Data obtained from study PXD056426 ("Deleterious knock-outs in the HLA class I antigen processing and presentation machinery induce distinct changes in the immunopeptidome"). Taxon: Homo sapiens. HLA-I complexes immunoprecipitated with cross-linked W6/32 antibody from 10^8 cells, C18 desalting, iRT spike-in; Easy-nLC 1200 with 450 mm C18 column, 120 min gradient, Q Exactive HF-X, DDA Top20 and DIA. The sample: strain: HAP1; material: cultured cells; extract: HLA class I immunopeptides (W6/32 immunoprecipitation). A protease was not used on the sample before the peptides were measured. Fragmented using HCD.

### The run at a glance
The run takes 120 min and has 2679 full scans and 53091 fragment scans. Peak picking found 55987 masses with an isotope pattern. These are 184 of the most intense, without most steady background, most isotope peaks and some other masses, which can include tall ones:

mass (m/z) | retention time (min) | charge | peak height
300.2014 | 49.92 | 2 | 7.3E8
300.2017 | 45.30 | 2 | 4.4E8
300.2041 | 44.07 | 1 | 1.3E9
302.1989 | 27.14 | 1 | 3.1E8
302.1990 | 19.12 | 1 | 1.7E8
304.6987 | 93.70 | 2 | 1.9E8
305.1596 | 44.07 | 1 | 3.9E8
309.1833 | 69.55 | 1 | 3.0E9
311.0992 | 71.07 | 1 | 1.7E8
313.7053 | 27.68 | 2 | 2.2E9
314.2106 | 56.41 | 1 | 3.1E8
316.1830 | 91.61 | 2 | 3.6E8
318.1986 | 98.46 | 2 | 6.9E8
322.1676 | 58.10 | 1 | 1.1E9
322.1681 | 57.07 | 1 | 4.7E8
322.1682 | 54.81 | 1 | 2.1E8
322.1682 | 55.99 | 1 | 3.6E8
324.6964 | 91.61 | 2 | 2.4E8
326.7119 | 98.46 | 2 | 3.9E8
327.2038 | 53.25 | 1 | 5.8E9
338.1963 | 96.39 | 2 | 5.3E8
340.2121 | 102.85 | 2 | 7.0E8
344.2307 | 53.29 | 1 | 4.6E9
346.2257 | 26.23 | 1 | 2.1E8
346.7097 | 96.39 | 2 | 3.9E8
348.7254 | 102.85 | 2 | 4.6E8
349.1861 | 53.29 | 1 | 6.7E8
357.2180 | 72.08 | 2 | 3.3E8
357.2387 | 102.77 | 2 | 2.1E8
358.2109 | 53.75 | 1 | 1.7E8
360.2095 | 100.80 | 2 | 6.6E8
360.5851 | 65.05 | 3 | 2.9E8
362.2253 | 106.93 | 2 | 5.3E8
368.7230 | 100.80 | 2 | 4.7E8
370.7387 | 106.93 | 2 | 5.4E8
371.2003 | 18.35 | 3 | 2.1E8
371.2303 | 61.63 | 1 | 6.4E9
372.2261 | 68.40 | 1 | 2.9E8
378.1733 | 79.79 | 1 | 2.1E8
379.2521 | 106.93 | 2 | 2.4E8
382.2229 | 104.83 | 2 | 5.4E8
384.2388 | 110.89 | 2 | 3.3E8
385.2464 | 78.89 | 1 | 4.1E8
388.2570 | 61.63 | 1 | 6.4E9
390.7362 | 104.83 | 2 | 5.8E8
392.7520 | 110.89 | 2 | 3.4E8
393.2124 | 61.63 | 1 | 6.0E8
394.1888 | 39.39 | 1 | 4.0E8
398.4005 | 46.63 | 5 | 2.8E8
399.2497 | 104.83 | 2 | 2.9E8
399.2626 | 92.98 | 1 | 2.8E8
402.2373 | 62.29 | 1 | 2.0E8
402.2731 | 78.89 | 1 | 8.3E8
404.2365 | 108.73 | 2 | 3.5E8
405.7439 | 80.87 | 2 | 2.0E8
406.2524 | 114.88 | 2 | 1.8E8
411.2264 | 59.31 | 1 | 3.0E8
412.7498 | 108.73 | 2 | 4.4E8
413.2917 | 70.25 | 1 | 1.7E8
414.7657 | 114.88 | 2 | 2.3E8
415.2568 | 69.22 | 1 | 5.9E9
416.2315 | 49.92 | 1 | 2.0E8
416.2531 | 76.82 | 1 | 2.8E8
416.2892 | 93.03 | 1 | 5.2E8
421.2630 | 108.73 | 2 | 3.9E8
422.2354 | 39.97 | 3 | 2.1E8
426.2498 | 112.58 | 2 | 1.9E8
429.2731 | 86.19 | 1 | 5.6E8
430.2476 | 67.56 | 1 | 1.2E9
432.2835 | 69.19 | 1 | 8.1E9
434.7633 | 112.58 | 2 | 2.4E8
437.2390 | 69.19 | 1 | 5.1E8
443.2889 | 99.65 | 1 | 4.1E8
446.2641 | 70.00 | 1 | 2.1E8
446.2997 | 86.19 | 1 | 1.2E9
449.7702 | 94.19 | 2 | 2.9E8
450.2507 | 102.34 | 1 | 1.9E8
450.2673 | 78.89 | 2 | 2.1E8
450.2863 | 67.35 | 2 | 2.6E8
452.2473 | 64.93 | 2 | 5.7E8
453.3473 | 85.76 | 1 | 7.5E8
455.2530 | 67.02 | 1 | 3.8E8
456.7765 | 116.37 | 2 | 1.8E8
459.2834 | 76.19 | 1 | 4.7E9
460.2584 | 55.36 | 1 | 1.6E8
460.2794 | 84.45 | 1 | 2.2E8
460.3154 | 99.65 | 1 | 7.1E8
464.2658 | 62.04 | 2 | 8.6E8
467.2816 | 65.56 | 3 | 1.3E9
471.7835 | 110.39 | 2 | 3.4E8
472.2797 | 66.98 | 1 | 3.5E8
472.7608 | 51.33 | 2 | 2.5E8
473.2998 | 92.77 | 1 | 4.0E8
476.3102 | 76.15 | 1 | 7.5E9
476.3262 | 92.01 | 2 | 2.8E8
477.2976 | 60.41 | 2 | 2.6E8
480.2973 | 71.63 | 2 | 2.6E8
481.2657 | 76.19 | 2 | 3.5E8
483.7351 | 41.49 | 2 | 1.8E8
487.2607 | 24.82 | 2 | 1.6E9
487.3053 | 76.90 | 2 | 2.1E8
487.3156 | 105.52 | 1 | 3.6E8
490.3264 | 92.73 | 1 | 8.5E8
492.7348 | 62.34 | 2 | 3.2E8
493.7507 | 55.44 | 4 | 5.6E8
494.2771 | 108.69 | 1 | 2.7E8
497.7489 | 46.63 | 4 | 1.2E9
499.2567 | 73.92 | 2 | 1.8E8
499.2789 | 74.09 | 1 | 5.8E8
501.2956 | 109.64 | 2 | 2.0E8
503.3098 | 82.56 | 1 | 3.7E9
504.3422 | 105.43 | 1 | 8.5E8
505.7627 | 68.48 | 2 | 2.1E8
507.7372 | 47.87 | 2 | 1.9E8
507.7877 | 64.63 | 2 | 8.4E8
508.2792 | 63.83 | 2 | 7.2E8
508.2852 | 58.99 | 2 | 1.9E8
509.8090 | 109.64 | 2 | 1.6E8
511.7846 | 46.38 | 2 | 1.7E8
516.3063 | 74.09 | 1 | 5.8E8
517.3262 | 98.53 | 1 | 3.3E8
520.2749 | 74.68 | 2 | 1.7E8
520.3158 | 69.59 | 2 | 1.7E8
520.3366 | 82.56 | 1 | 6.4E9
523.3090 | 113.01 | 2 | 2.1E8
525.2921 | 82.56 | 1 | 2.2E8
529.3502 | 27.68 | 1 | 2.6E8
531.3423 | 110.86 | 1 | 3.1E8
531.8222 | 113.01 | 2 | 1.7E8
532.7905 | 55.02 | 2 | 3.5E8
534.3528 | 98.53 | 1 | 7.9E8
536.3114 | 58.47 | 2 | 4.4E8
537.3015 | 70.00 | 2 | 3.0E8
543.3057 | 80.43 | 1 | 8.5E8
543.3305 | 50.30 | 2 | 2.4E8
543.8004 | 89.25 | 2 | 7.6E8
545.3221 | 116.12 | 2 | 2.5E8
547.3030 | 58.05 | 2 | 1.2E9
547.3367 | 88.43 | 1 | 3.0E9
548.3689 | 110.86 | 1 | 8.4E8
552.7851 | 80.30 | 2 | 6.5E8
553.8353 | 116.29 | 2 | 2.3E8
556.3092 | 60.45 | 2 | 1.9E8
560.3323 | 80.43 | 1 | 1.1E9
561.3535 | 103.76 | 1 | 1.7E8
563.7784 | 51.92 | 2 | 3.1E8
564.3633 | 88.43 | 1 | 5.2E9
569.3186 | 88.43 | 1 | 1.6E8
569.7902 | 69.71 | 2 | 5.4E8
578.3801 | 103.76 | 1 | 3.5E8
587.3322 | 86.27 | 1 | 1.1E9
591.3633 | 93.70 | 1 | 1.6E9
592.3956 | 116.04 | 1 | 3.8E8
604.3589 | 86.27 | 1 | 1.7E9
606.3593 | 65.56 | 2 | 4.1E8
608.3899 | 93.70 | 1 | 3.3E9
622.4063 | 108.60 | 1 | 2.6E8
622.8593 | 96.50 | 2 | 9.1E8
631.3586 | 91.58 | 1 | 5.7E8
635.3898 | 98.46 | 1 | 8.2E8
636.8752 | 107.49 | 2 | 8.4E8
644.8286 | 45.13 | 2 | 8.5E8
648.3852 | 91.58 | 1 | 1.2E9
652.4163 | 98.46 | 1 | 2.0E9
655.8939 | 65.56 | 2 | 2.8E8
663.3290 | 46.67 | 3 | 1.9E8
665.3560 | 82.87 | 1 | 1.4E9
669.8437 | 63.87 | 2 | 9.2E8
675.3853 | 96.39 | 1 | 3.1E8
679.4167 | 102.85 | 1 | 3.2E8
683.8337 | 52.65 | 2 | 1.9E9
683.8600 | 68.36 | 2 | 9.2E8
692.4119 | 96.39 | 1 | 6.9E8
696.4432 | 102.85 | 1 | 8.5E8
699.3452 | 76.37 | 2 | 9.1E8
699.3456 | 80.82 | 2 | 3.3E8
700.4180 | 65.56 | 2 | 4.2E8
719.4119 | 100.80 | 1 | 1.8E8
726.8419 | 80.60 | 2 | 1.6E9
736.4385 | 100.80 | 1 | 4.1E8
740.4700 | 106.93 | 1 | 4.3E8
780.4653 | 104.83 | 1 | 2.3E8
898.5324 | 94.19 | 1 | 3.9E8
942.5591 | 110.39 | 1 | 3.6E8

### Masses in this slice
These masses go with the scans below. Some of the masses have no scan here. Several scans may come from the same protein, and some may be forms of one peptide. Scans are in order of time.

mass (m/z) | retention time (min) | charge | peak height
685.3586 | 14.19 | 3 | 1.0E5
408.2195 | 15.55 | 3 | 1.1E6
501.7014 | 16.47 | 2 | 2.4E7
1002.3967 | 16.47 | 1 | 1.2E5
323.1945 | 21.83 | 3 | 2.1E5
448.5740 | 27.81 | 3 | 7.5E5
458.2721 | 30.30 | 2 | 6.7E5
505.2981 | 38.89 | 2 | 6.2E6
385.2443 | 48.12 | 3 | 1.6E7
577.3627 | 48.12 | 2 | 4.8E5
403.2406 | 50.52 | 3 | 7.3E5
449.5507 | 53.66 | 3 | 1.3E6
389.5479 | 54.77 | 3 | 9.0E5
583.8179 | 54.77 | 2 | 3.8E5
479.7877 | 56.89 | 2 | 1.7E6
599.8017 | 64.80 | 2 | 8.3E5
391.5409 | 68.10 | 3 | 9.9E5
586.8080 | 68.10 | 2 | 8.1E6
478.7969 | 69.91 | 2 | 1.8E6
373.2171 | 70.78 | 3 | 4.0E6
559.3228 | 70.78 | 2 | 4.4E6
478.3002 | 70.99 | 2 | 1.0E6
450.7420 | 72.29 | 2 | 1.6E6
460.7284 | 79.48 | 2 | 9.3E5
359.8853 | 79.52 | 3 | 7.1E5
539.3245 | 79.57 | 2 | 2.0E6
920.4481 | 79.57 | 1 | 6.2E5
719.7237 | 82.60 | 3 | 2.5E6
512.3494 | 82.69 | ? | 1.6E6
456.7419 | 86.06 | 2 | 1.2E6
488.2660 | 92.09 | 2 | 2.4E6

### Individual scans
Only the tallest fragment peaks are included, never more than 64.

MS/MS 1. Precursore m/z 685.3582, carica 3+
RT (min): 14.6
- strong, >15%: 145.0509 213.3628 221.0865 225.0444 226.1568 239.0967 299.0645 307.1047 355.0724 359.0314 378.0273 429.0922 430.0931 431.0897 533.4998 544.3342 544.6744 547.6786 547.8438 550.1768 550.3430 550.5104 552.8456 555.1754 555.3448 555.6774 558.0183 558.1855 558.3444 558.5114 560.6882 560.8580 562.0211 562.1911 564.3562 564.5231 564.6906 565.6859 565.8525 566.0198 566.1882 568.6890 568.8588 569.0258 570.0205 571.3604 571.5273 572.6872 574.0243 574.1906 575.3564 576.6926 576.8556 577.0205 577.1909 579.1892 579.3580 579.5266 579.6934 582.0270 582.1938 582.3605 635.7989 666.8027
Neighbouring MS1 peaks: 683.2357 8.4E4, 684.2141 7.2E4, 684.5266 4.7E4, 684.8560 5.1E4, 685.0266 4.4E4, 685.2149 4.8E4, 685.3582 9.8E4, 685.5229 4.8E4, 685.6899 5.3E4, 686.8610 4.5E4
Matched peaks: none
Sequence: not identified

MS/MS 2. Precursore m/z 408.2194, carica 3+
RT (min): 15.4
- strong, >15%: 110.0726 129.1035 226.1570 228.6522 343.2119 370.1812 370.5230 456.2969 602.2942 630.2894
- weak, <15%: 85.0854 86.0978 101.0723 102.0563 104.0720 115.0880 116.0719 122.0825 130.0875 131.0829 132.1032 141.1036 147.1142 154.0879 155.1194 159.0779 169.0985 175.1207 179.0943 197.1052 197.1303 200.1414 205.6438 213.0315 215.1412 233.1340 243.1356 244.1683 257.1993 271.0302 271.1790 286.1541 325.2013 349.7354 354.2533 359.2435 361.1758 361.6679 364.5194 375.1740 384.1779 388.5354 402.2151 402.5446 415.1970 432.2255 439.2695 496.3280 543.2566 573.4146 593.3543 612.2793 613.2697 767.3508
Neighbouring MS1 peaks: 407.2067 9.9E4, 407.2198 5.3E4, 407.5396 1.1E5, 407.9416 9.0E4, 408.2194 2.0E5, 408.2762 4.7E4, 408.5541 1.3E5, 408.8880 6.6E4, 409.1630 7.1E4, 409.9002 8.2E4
Matched peaks: y1 (132.10), y3 (359.24), y4 (456.30), y4 2+ (228.65), y5 (593.35), b2 (286.15), b3 (415.20), b4 (543.26), b5 (630.29), b6 (767.35), b6 2+ (384.18), y2-NH3 (271.18), y4-NH3 (439.27), b5-H2O (612.28), b6-H2O 2+ (375.17), a5 (602.29), p-H2O 3+ (402.22), p-NH3 3+ (402.54), int. PA-CO (141.10), int. PA (169.10), int. PAR (325.20), imm(L/I) (86.10), imm(Q) (101.07), imm(E) (102.06), imm(H) (110.07)
Sequence: REEQSHPARL
Confidence in the match: 0.99
Lower-ranked matches: none in contention

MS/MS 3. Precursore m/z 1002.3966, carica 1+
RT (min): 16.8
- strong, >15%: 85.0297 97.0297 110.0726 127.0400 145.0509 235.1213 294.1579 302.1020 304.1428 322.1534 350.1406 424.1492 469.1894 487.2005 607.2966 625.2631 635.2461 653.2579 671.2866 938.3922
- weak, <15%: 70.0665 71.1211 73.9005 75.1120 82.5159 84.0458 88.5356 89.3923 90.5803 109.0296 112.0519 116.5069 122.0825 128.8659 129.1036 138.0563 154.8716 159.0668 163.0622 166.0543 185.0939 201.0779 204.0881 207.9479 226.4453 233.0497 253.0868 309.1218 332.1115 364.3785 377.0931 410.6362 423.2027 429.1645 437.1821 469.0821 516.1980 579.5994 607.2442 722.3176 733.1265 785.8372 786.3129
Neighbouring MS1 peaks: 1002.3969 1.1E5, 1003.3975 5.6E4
Matched peaks: y1 (166.05), y2 (253.09), y3 (350.14), y4 (487.20), y6 (671.29), y7 (786.31), b3 (332.11), b4 (429.16), b5 (516.20), b6 (653.26), y4-CH4SO (423.20), y4-H2O (469.19), y6-CH4SO (607.30), y7-CH4SO (722.32), b6-H2O (635.25), a6 (625.26), p-CH4SO (938.39), int. PS (185.09), int. HP (235.12), int. PSH-H2O (304.14), int. PSH (322.15), int. DPSH (437.18), imm(P) (70.07), imm(E-H2O) (84.05), imm(H) (110.07)
Sequence: SEDPSHPSM[Oxidation]
Confidence in the match: 0.99
Lower-ranked matches: none in contention

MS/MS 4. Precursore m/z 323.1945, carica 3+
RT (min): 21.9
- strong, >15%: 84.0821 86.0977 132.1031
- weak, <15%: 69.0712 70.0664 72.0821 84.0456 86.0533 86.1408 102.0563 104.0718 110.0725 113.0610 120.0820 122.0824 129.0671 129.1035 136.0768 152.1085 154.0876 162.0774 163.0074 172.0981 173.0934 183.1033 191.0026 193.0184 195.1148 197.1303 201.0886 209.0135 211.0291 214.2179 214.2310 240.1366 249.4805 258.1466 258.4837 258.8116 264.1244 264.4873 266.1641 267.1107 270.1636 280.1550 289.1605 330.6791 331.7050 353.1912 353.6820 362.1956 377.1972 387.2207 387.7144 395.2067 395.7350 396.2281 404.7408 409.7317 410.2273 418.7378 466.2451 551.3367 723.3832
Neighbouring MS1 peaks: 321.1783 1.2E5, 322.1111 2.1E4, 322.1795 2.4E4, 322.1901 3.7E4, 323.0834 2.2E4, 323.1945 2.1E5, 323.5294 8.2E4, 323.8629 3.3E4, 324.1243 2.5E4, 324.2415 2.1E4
Matched peaks: y1 (132.10), b2 (258.15), b3 (395.21), b6 (723.38), b6 2+ (362.20), b7 2+ (418.74), b2-H2O (240.14), b3-H2O (377.20), b5-NH3 2+ (289.16), b6-H2O 2+ (353.19), b6-NH3 2+ (353.68), b7-H2O 2+ (409.73), b7-NH3 2+ (410.23), int. AE-CO (173.09), int. AE (201.09), int. HK (266.16), int. EH (267.11), int. EHKA (466.25), imm(E-H2O) (84.05), imm(K-NH3) (84.08), imm(L/I) (86.10), imm(E) (102.06), imm(H) (110.07)
Sequence: KEHKAEIL
Confidence in the match: 0.98
Lower-ranked matches: none in contention

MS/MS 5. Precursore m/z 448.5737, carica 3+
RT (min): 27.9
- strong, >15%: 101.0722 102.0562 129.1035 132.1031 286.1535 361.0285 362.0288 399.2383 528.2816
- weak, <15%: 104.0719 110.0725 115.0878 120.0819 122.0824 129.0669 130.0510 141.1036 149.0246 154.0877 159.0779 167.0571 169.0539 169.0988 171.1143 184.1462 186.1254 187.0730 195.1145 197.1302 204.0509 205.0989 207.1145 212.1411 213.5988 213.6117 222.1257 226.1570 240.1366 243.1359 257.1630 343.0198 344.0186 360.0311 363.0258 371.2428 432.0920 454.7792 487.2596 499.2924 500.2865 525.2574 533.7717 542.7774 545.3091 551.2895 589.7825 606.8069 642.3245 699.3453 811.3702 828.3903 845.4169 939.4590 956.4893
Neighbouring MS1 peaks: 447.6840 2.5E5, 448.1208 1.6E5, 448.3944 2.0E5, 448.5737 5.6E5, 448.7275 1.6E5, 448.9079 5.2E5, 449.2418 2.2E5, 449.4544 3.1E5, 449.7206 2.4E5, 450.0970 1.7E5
Matched peaks: y1 (132.10), b2 (286.15), b3 (399.24), b4 (528.28), b5 (642.32), b6 (699.35), b7 (828.39), b8 (956.49), b9 2+ (542.78), b10 2+ (606.81), y2-NH3 (243.14), y4-NH3 (499.29), b7-NH3 (811.37), b8-NH3 (939.46), b9-H2O 2+ (533.77), a3 (371.24), a4 (500.29), imm(Q) (101.07), imm(E) (102.06)
Sequence: RELENGEKQQL
Confidence in the match: 0.99
Lower-ranked matches: none in contention

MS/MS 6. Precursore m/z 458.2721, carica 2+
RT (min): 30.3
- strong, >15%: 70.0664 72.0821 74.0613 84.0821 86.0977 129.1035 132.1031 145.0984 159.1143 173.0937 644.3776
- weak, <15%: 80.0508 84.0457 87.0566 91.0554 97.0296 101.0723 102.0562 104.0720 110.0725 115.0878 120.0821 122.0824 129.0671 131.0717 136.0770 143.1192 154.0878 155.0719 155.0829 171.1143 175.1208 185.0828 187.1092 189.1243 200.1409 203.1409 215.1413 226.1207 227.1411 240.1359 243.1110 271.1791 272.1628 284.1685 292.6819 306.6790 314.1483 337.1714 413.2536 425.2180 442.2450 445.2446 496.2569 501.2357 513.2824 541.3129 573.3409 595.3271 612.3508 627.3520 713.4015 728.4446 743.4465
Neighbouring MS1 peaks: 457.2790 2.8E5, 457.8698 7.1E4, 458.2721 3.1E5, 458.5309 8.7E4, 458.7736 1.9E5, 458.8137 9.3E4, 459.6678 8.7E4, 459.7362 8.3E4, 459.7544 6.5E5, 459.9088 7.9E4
Matched peaks: y1 (132.10), y2 (203.14), y4 (445.24), y5 (573.34), y6 (644.38), y7 (743.45), b2 (173.09), b3 (272.16), b7 (713.40), y6-NH3 (627.35), b2-H2O (155.08), b6-H2O 2+ (284.17), a1 (74.06), a2 (145.10), int. AV-CO (143.12), int. AV (171.11), int. AK (200.14), int. NQ (243.11), int. NQA (314.15), int. VAKN (413.25), int. AKNQ (442.25), imm(V) (72.08), imm(Q-NH3) (84.05), imm(K-NH3) (84.08), imm(L/I) (86.10), imm(N) (87.06), imm(Q) (101.07)
Sequence: TAVAKNQAL
Confidence in the match: 0.99
Lower-ranked matches: none in contention

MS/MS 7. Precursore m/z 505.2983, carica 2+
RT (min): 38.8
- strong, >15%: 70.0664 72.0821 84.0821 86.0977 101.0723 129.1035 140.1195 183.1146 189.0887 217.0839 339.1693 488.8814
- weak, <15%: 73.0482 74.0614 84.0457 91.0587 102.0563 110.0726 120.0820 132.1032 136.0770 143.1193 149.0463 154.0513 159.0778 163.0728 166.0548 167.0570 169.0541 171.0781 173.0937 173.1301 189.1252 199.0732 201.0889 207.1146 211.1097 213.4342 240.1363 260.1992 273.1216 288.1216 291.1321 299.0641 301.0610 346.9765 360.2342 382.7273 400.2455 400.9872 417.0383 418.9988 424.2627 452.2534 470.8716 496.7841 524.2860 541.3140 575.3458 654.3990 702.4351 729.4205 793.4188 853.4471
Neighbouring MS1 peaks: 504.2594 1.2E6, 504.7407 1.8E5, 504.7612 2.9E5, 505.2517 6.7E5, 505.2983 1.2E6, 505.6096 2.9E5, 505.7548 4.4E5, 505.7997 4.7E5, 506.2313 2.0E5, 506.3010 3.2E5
Matched peaks: none
Sequence: unassigned

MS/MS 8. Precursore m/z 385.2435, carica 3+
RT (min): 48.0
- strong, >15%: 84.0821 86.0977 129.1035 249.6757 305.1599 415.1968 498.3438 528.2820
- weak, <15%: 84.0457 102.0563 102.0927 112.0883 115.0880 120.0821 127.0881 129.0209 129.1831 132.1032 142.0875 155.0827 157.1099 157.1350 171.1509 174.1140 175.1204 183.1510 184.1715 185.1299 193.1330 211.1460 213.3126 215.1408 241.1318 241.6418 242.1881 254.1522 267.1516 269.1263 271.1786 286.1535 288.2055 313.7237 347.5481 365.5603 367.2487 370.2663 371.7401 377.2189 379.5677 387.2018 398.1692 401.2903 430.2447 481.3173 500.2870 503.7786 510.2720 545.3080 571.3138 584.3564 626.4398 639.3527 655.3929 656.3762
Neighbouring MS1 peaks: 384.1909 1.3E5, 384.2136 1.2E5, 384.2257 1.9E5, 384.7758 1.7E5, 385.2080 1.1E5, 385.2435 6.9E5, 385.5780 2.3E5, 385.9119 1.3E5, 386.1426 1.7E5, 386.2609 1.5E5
Matched peaks: y1 (132.10), y2 (288.21), y3 (401.29), y4 (498.34), y4 2+ (249.68), y5 (626.44), y5 2+ (313.72), y6 2+ (370.27), b2 (286.15), b3 (415.20), b4 (528.28), b5 (656.38), b6 2+ (377.22), y2-NH3 (271.18), y4-NH3 (481.32), b2-NH3 (269.13), b3-NH3 (398.17), b4-H2O (510.27), b5-NH3 (639.35), a3 (387.20), a4 (500.29), p-NH3 3+ (379.57), int. PI-CO (183.15), int. PI (211.15), int. IK (242.19), int. PIR (367.25), imm(E-H2O) (84.05), imm(K-NH3) (84.08), imm(L/I) (86.10), imm(E) (102.06), imm(R-NH3) (112.09)
Sequence: REEIKPIRL
Confidence in the match: 0.99
Lower-ranked matches: none in contention

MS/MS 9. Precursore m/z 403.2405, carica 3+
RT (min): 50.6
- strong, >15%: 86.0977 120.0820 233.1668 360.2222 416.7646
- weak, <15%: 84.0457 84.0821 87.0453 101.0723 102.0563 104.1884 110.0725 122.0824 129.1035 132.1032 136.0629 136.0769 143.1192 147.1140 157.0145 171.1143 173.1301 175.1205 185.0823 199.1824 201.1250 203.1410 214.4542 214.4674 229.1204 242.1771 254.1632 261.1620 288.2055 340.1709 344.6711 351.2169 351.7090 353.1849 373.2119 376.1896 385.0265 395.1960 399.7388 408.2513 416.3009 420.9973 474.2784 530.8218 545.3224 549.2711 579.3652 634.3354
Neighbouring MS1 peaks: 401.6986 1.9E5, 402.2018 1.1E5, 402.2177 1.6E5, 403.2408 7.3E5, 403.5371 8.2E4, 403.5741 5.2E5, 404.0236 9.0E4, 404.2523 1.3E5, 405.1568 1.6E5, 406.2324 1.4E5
Matched peaks: y1 (132.10), y2 (288.21), y3 (416.30), y4 (579.37), y6 2+ (416.76), y7 2+ (474.28), y8 2+ (530.82), b2 (261.16), b3 (376.19), y6-NH3 2+ (408.25), a2 (233.17), int. LD-CO (201.13), int. LD (229.12), int. PR (254.16), int. PRYK (545.32), imm(K-NH3) (84.08), imm(L/I) (86.10), imm(F) (120.08), imm(Y) (136.08)
Sequence: FLDPRYKRL
Confidence in the match: 0.99
Lower-ranked matches: none in contention

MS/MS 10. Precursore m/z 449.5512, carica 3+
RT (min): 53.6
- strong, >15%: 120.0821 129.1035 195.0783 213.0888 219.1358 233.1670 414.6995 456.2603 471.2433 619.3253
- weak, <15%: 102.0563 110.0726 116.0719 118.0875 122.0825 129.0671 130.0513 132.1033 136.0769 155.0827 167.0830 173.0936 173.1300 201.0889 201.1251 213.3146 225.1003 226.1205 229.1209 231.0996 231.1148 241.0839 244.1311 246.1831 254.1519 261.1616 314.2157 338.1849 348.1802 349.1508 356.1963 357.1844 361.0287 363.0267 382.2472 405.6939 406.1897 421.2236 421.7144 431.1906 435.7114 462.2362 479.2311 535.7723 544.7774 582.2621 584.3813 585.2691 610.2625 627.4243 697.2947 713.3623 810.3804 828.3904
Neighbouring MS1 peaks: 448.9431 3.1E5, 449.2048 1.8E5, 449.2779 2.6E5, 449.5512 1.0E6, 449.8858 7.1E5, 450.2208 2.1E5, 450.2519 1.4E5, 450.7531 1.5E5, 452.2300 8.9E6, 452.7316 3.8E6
Matched peaks: y1 (132.10), y2 (219.14), y3 (356.20), y5 (585.27), y6 (713.36), y6 2+ (357.18), y7 (828.39), y7 2+ (414.70), y8 2+ (471.24), y9 2+ (544.78), y2-H2O (201.13), y3-H2O (338.18), y6-H2O 2+ (348.18), y7-H2O (810.38), y7-H2O 2+ (405.69), y7-NH3 2+ (406.19), y8-H2O 2+ (462.24), y9-H2O 2+ (535.77), b2-H2O (241.08), a1 (102.06), a2 (231.10), int. HS (225.10), int. LD (229.12), int. FL-CO (233.17), int. DK (244.13), int. FL (261.16), imm(H) (110.07), imm(F) (120.08)
Sequence: EEFLDKNDHSL
Confidence in the match: 0.99
Lower-ranked matches: none in contention

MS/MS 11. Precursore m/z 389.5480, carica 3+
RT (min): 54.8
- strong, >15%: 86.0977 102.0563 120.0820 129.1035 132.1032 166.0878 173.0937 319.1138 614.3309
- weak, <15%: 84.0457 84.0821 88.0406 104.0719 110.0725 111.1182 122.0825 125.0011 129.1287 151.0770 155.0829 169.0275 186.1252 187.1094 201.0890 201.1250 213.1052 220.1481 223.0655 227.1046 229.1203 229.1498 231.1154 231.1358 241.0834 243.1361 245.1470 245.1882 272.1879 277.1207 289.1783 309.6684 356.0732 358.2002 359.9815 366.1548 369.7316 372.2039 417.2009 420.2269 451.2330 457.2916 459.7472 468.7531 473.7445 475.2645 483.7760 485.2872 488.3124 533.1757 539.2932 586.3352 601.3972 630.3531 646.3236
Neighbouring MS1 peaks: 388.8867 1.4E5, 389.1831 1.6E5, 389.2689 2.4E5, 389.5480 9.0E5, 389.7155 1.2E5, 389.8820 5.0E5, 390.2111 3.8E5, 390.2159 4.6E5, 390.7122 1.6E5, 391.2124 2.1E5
Matched peaks: y1 (132.10), y2 (245.19), y4 (488.31), y5 (601.40), y6 2+ (369.73), y8 2+ (483.78), b2 (201.09), y8-NH3 2+ (475.26), y9-H2O 2+ (539.29), a2 (173.09), int. NNH (366.15), imm(E-H2O) (84.05), imm(K-NH3) (84.08), imm(L/I) (86.10), imm(D) (88.04), imm(E) (102.06), imm(H) (110.07)
Sequence: AENNHIKDLL
Confidence in the match: 0.99
Lower-ranked matches: none in contention

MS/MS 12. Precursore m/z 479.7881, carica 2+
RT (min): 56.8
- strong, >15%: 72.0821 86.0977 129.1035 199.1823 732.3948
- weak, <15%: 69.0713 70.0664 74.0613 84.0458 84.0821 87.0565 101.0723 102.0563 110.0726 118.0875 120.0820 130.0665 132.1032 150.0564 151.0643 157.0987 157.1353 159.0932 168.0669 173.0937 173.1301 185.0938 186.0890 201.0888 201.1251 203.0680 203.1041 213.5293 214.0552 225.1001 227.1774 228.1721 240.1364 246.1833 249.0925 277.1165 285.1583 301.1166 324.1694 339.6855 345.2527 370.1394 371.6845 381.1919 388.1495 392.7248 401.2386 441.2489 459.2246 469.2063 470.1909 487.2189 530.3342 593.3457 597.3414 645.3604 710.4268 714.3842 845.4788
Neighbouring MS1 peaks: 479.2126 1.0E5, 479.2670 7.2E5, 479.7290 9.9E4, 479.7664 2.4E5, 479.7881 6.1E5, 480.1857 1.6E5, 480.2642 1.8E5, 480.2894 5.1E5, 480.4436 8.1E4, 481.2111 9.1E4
Matched peaks: y1 (118.09), y2 (246.18), y3 (345.25), y5 (530.33), y6 (645.36), y7 (732.39), y8 (845.48), b2 (227.18), y2-H2O (228.17), y7-H2O (714.38), a2 (199.18), int. LS-CO (173.13), int. GQ (186.09), int. LS (201.13), int. SD (203.07), int. GQV (285.16), int. DGQ (301.12), int. SDGQ (388.15), imm(V) (72.08), imm(Q-NH3) (84.05), imm(K-NH3) (84.08), imm(L/I) (86.10), imm(Q) (101.07)
Sequence: ILSDGQVKV
Confidence in the match: 0.99
Lower-ranked matches: none in contention

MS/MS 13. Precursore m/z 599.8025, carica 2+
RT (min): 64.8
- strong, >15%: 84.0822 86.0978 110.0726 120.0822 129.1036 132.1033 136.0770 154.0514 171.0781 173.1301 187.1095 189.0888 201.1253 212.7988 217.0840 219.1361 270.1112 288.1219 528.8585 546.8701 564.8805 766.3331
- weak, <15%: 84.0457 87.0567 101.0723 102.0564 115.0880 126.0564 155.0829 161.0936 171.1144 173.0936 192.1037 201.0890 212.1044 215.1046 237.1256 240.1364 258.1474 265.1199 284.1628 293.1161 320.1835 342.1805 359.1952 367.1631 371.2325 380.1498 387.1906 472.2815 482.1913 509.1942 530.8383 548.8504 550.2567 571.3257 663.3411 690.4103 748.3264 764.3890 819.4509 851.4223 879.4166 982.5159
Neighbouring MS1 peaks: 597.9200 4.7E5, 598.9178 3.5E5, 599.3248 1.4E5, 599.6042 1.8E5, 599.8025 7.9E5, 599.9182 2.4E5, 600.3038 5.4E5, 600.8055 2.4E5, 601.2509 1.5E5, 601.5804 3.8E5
Matched peaks: y1 (132.10), y2 (219.14), y3 (320.18), y6 (690.41), y7 (819.45), y8 (982.52), b2 (217.08), b3 (380.15), b4 (509.19), b6 (766.33), b7 (879.42), y2-H2O (201.13), b6-H2O (748.33), a2 (189.09), a7 (851.42), int. EK-H2O (240.14), int. EK (258.15), int. EY-CO (265.12), int. EY (293.12), int. KEI (371.23), int. EKE (387.19), int. KEIT (472.28), int. EYEK (550.26), imm(E-H2O) (84.05), imm(K-NH3) (84.08), imm(L/I) (86.10), imm(E) (102.06), imm(Y) (136.08)
Sequence: SEYEKEITSL
Confidence in the match: 0.99
Lower-ranked matches: none in contention

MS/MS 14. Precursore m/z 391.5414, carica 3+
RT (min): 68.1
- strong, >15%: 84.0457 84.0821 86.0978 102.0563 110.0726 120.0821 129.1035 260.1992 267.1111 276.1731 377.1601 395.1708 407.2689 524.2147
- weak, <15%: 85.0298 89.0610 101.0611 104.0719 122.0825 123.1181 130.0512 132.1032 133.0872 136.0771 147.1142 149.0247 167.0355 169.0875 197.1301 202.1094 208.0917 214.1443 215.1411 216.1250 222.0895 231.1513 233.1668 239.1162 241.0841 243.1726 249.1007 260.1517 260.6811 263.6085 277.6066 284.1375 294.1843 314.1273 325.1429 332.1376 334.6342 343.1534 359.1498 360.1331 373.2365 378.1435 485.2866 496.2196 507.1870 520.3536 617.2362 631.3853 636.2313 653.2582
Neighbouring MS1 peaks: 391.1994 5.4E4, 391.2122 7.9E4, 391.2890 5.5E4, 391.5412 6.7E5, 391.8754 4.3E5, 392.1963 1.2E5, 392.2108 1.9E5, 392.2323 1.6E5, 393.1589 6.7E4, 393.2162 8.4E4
Matched peaks: y1 (132.10), y2 (260.20), y3 (407.27), y4 (520.35), y4 2+ (260.68), y6 3+ (260.15), b2 (267.11), b3 (395.17), b4 (524.21), b5 (653.26), y2-NH3 (243.17), y5-H2O (631.39), b2-H2O (249.10), b3-H2O (377.16), b3-NH3 (378.14), b4-NH3 (507.19), b5-NH3 (636.23), a2 (239.12), a4 (496.22), int. FK (276.17), imm(E-H2O) (84.05), imm(K-NH3) (84.08), imm(L/I) (86.10), imm(E) (102.06), imm(H) (110.07), imm(F) (120.08)
Sequence: HEQEEIFKL
Confidence in the match: 0.99
Lower-ranked matches: none in contention

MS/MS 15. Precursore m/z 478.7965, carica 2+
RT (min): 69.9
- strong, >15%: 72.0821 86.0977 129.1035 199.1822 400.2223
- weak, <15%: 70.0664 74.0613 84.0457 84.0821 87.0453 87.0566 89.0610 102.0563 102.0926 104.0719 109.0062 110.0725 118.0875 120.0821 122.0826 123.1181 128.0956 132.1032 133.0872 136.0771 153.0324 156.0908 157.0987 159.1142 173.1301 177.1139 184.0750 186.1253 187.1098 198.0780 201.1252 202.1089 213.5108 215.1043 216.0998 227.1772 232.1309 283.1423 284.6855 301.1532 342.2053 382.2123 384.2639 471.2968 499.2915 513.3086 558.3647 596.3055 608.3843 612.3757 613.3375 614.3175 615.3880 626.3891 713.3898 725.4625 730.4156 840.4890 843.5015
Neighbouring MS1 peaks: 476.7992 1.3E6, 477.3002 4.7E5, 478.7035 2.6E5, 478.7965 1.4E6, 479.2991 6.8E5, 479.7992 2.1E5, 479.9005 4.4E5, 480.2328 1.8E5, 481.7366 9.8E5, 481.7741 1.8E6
Matched peaks: y1 (118.09), y2 (232.13), y5 (558.36), y6 (615.39), y7 (730.42), y8 (843.50), b2 (227.18), b3 (342.21), b6 (626.39), b7 (725.46), y2-NH3 (215.10), y7-NH3 (713.39), b6-H2O (608.38), a2 (199.18), int. GK (186.13), int. DGK (301.15), int. GKVV (384.26), int. DGKV (400.22), imm(V) (72.08), imm(K-NH3) (84.08), imm(L/I) (86.10), imm(N) (87.06)
Sequence: LLDGKVVNV
Confidence in the match: 0.99
Lower-ranked matches: none in contention

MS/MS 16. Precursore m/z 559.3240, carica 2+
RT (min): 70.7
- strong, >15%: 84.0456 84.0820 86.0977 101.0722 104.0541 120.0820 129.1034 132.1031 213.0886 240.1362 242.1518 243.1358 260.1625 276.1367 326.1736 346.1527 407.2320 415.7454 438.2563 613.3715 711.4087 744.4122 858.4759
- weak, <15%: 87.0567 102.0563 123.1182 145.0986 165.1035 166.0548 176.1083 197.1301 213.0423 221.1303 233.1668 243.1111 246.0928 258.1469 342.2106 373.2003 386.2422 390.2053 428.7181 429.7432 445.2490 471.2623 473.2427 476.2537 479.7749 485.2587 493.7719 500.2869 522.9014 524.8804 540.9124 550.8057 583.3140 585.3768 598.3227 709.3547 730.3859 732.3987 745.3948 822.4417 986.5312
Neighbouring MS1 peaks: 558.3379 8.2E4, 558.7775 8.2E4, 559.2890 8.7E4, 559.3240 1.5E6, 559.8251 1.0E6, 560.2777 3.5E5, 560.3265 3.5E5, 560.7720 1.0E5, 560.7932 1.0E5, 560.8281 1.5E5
Matched peaks: y1 (132.10), y2 (260.16), y3 (407.23), y6 (732.40), b2 (258.15), b3 (386.24), b4 2+ (242.15), b5 (598.32), b6 (711.41), b7 (858.48), b7 2+ (429.74), b8 (986.53), b8 2+ (493.77), y2-NH3 (243.14), y3-NH3 (390.21), b2-H2O (240.14), b8-NH3 2+ (485.26), p-NH3 2+ (550.81), int. PD (213.09), int. FQ (276.14), int. PDI (326.17), int. PDIF (473.24), imm(E-H2O) (84.05), imm(K-NH3) (84.08), imm(L/I) (86.10), imm(Q) (101.07), imm(E) (102.06), imm(F) (120.08)
Sequence: KEKPDIFQL
Confidence in the match: 0.99
Lower-ranked matches: none in contention

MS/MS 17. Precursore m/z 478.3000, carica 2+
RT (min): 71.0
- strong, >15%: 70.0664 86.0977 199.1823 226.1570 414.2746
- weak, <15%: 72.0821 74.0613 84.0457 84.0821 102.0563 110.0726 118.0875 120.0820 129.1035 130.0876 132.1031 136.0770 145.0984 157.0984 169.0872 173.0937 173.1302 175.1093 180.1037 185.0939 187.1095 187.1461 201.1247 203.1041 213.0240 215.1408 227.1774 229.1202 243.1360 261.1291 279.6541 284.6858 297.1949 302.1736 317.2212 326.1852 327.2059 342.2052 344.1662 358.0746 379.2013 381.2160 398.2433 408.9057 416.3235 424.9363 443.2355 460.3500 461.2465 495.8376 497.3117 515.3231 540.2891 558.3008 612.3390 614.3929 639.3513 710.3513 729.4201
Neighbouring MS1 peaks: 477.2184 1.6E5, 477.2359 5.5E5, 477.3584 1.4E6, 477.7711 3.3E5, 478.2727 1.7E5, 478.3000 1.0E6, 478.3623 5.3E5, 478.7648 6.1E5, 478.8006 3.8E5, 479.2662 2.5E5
Matched peaks: y1 (118.09), y3 (317.22), y4 (414.27), y5 (515.32), y6 (614.39), y7 (729.42), b2 (227.18), b3 (342.21), y5-H2O (497.31), a2 (199.18), int. VT-CO (173.13), int. VT (201.12), int. PK (226.16), int. LD (229.12), int. PKA (297.19), int. TPK (327.21), int. TPKA (398.24), imm(P) (70.07), imm(V) (72.08), imm(T) (74.06), imm(K-NH3) (84.08), imm(L/I) (86.10)
Sequence: LLDVTPKAV
Confidence in the match: 0.99
Lower-ranked matches: none in contention

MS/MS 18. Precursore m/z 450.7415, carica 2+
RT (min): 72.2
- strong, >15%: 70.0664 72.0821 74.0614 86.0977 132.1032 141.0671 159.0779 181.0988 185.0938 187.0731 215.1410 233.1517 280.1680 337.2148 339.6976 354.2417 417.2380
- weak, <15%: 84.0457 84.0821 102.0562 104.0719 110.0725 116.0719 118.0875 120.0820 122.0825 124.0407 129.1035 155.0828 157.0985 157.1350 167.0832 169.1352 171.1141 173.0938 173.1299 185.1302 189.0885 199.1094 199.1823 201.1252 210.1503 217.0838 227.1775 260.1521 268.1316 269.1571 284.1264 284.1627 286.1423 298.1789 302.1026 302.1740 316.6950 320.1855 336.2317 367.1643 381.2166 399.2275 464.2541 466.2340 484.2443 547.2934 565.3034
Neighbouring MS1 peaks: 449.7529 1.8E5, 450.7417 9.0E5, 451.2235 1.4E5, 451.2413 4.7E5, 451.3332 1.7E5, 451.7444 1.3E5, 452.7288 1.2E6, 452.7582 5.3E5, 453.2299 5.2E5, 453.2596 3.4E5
Matched peaks: y1 (132.10), y2 (233.15), y3 (320.19), y4 (417.24), b2 (187.07), b3 (284.13), b5 (484.24), y2-H2O (215.14), y3-H2O (302.17), y4-H2O (399.23), b4-H2O (367.16), b5-H2O (466.23), a2 (159.08), int. PS-CO (157.10), int. PS-H2O (167.08), int. PT-CO (171.11), int. TV-CO (173.13), int. PT-H2O (181.10), int. PS (185.09), int. ST (189.09), int. PT (199.11), int. TV (201.13), int. PST-H2O (268.13), int. PTV-H2O (280.17), int. VPS (284.16), int. PST (286.14), int. PTV (298.18), imm(P) (70.07), imm(V) (72.08), imm(T) (74.06), imm(E-H2O) (84.05), imm(L/I) (86.10), imm(E) (102.06)
Sequence: GEPTVPSTL
Confidence in the match: 0.99
Lower-ranked matches: none in contention

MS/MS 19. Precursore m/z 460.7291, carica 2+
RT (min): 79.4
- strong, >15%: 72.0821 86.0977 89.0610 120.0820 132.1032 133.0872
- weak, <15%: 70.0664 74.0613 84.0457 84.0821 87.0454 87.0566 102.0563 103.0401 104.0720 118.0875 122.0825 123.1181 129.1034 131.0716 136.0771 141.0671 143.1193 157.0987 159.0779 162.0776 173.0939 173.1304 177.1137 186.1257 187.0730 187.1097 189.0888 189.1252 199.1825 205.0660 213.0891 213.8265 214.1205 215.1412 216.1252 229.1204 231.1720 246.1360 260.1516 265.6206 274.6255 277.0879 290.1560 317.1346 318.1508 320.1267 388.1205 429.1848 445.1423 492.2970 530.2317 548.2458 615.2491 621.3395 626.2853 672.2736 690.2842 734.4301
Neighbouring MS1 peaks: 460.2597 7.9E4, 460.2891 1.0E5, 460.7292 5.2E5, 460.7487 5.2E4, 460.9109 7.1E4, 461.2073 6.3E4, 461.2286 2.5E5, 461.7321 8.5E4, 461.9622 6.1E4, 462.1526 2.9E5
Matched peaks: y1 (132.10), y2 (231.17), b7 (690.28), b3-H2O (388.12), b4-H2O (445.14), b6-H2O (615.25), b7-CH4SO (626.29), b7-H2O (672.27), a1 (102.06), int. GV-CO (129.10), int. GV (157.10), int. M[Oxidation]G (205.07), int. GGV (214.12), int. EM[Oxidation] (277.09), int. M[Oxidation]GI (318.15), imm(V) (72.08), imm(E-H2O) (84.05), imm(L/I) (86.10)
Sequence: EEM[Oxidation]GIGGVL
Confidence in the match: 0.90
Lower-ranked matches: none in contention

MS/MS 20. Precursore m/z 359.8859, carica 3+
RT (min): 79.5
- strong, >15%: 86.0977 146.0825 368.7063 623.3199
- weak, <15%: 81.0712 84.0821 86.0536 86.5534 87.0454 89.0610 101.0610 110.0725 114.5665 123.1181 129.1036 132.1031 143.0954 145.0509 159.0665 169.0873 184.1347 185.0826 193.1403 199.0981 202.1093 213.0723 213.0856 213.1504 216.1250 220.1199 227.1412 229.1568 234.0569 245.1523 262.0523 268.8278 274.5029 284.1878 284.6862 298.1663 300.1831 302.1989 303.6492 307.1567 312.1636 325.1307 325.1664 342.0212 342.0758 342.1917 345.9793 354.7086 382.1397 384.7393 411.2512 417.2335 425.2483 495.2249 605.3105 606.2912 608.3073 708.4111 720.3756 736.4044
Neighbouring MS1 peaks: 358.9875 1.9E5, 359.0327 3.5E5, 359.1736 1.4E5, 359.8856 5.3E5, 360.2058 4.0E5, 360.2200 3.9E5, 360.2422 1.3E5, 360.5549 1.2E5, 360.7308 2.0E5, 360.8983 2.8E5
Matched peaks: y1 (132.10), y2 (229.16), b5 (623.32), b5 2+ (312.16), b6 (736.40), b6 2+ (368.71), b7 2+ (425.25), b5-H2O (605.31), b5-NH3 (606.29), b5-NH3 2+ (303.65), a6 (708.41), int. DEH (382.14), int. LDEH (495.22), imm(K-NH3) (84.08), imm(L/I) (86.10), imm(H) (110.07)
Sequence: KLDEHIIPL
Confidence in the match: 0.99
Lower-ranked matches: none in contention

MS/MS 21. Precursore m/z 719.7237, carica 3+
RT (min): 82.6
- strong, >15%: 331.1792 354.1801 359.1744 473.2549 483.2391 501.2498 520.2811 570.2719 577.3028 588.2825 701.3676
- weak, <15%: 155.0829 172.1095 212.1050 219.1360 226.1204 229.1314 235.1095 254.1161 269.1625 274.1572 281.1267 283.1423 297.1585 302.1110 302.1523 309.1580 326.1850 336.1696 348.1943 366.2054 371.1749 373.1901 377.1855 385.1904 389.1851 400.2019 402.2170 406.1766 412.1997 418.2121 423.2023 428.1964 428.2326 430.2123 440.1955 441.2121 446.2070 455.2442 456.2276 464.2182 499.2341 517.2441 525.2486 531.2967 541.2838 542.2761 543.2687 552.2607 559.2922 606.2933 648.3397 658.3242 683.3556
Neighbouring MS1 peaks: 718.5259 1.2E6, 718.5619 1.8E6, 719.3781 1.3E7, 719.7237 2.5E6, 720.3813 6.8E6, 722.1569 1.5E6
Matched peaks: none
Sequence: none found
A peptide near this m/z would explain some peaks: AAGPGFSL (1+), giving y2 (219.14), b4 (297.16), b5 (354.18), y3 (366.21), b6 (501.25), y5 (520.28), y6 (577.30), b7 (588.28), y7 (648.34)

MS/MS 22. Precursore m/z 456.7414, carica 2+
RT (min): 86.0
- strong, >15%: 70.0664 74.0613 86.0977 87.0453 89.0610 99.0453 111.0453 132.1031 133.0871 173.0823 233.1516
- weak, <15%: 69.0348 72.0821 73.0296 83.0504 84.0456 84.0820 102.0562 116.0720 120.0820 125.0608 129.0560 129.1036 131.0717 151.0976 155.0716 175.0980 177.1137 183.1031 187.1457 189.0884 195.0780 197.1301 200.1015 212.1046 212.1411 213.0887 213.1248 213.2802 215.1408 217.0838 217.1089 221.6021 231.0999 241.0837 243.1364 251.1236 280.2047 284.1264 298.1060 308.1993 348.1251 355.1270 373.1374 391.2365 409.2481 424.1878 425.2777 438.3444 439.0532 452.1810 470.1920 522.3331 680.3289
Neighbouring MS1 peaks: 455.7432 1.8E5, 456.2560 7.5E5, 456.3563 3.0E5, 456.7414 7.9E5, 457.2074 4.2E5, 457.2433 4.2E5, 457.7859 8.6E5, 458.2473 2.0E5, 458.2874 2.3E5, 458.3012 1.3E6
Matched peaks: y1 (132.10), y2 (233.15), b4 (373.14), b5 (470.19), b7 (680.33), y2-H2O (215.14), y4-H2O (425.28), y5-H2O (522.33), b2-H2O (241.08), b3-H2O (298.11), b4-H2O (355.13), b5-H2O (452.18), a1 (102.06), a2 (231.10), int. GGP (212.10), int. PPL (308.20), int. PPLT (409.25), imm(P) (70.07), imm(T) (74.06), imm(E-H2O) (84.05), imm(L/I) (86.10)
Sequence: EEGGPPLTL
Confidence in the match: 0.99
Lower-ranked matches: none in contention

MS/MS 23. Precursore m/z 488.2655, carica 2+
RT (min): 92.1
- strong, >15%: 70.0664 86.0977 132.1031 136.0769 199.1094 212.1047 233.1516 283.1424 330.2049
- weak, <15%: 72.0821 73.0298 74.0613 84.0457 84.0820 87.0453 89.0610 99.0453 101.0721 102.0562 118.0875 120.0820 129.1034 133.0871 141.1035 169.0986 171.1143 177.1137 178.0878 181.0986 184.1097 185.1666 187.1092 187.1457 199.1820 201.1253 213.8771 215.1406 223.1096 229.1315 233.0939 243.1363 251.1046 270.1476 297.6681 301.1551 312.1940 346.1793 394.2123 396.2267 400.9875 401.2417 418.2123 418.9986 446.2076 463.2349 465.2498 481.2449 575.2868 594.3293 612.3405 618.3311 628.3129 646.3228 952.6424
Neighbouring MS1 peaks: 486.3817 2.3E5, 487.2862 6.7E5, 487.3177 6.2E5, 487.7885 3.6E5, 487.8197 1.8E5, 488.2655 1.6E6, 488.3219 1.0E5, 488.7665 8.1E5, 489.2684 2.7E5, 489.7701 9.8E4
Matched peaks: y1 (132.10), y2 (233.15), y3 (330.20), y4 (401.24), y6 (612.34), b2 (251.10), b5 (575.29), b6 (646.32), y2-H2O (215.14), y3-H2O (312.19), y6-H2O (594.33), b2-H2O (233.09), b3-H2O (346.18), b6-H2O (628.31), a2 (223.11), a6 (618.33), int. AP-CO (141.10), int. AP (169.10), int. PT-CO (171.11), int. PT-H2O (181.10), int. PN-CO (184.11), int. PT (199.11), int. SL (201.13), int. PN (212.10), int. APT (270.15), int. PNA (283.14), int. LPNA (396.23), int. PNAPT (481.24), imm(P) (70.07), imm(T) (74.06), imm(L/I) (86.10), imm(Y) (136.08)
Sequence: YSLPNAPTL
Confidence in the match: 0.99
Lower-ranked matches: none in contention

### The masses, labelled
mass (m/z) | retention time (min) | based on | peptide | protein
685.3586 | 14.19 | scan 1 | unknown | -
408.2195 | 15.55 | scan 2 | REEQSHPARL | NPRL2
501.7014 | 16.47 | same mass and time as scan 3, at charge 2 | SEDPSHPSM[Oxidation] | CHD4
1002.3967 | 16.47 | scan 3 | SEDPSHPSM[Oxidation] | CHD4
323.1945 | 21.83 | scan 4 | KEHKAEIL | CIT
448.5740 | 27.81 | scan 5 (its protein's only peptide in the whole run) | RELENGEKQQL | CEP128 (rests on one peptide)
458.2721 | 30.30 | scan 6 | TAVAKNQAL | ACLY
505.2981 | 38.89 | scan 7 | unknown | -
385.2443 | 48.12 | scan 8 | REEIKPIRL | CPT1A
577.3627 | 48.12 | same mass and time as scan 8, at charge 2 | REEIKPIRL | CPT1A
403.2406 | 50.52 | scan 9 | FLDPRYKRL | ZBED1
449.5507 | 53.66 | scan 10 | EEFLDKNDHSL | CIT
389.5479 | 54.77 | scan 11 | AENNHIKDLL | PHKA2
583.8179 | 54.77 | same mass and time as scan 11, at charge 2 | AENNHIKDLL | PHKA2
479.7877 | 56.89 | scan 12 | ILSDGQVKV | ARHGAP11A
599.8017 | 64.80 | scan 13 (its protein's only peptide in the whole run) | SEYEKEITSL | SLMAP (rests on one peptide)
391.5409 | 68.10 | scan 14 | HEQEEIFKL | TLK1 (or a close relative)
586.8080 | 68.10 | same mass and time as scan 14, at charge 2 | HEQEEIFKL | TLK1 (or a close relative)
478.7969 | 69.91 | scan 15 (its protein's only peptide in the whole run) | LLDGKVVNV | AASS (rests on one peptide)
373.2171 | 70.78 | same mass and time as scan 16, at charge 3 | KEKPDIFQL | WDR75
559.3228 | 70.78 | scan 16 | KEKPDIFQL | WDR75
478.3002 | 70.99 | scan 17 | LLDVTPKAV | TJP2
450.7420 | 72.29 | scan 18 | GEPTVPSTL | HAGH
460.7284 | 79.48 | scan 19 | EEM[Oxidation]GIGGVL | ACLY
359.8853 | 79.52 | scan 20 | KLDEHIIPL | TPGS2
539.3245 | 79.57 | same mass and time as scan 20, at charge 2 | KLDEHIIPL | TPGS2
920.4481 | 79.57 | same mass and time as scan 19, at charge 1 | EEM[Oxidation]GIGGVL | ACLY
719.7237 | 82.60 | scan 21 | unknown | -
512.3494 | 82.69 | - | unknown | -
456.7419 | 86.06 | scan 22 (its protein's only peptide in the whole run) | EEGGPPLTL | FPGS (rests on one peptide)
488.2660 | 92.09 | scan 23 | YSLPNAPTL | TPGS2

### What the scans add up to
- Scans 4 and 10: 2 peptides of Citron Rho-interacting kinase (CIT, O14578). These scans cover residues 1094-1101 and 1762-1772 of its 2027 residues.
- Scans 6 and 19: 2 peptides of ATP-citrate synthase (ACLY, P53396). These scans cover residues 771-779 and 865-873 of its 1101 residues.
- Scans 20 and 23: 2 peptides of Tubulin polyglutamylase complex subunit 2 (TPGS2, Q68CL5). These scans cover residues 82-90 and 110-118 of its 300 residues.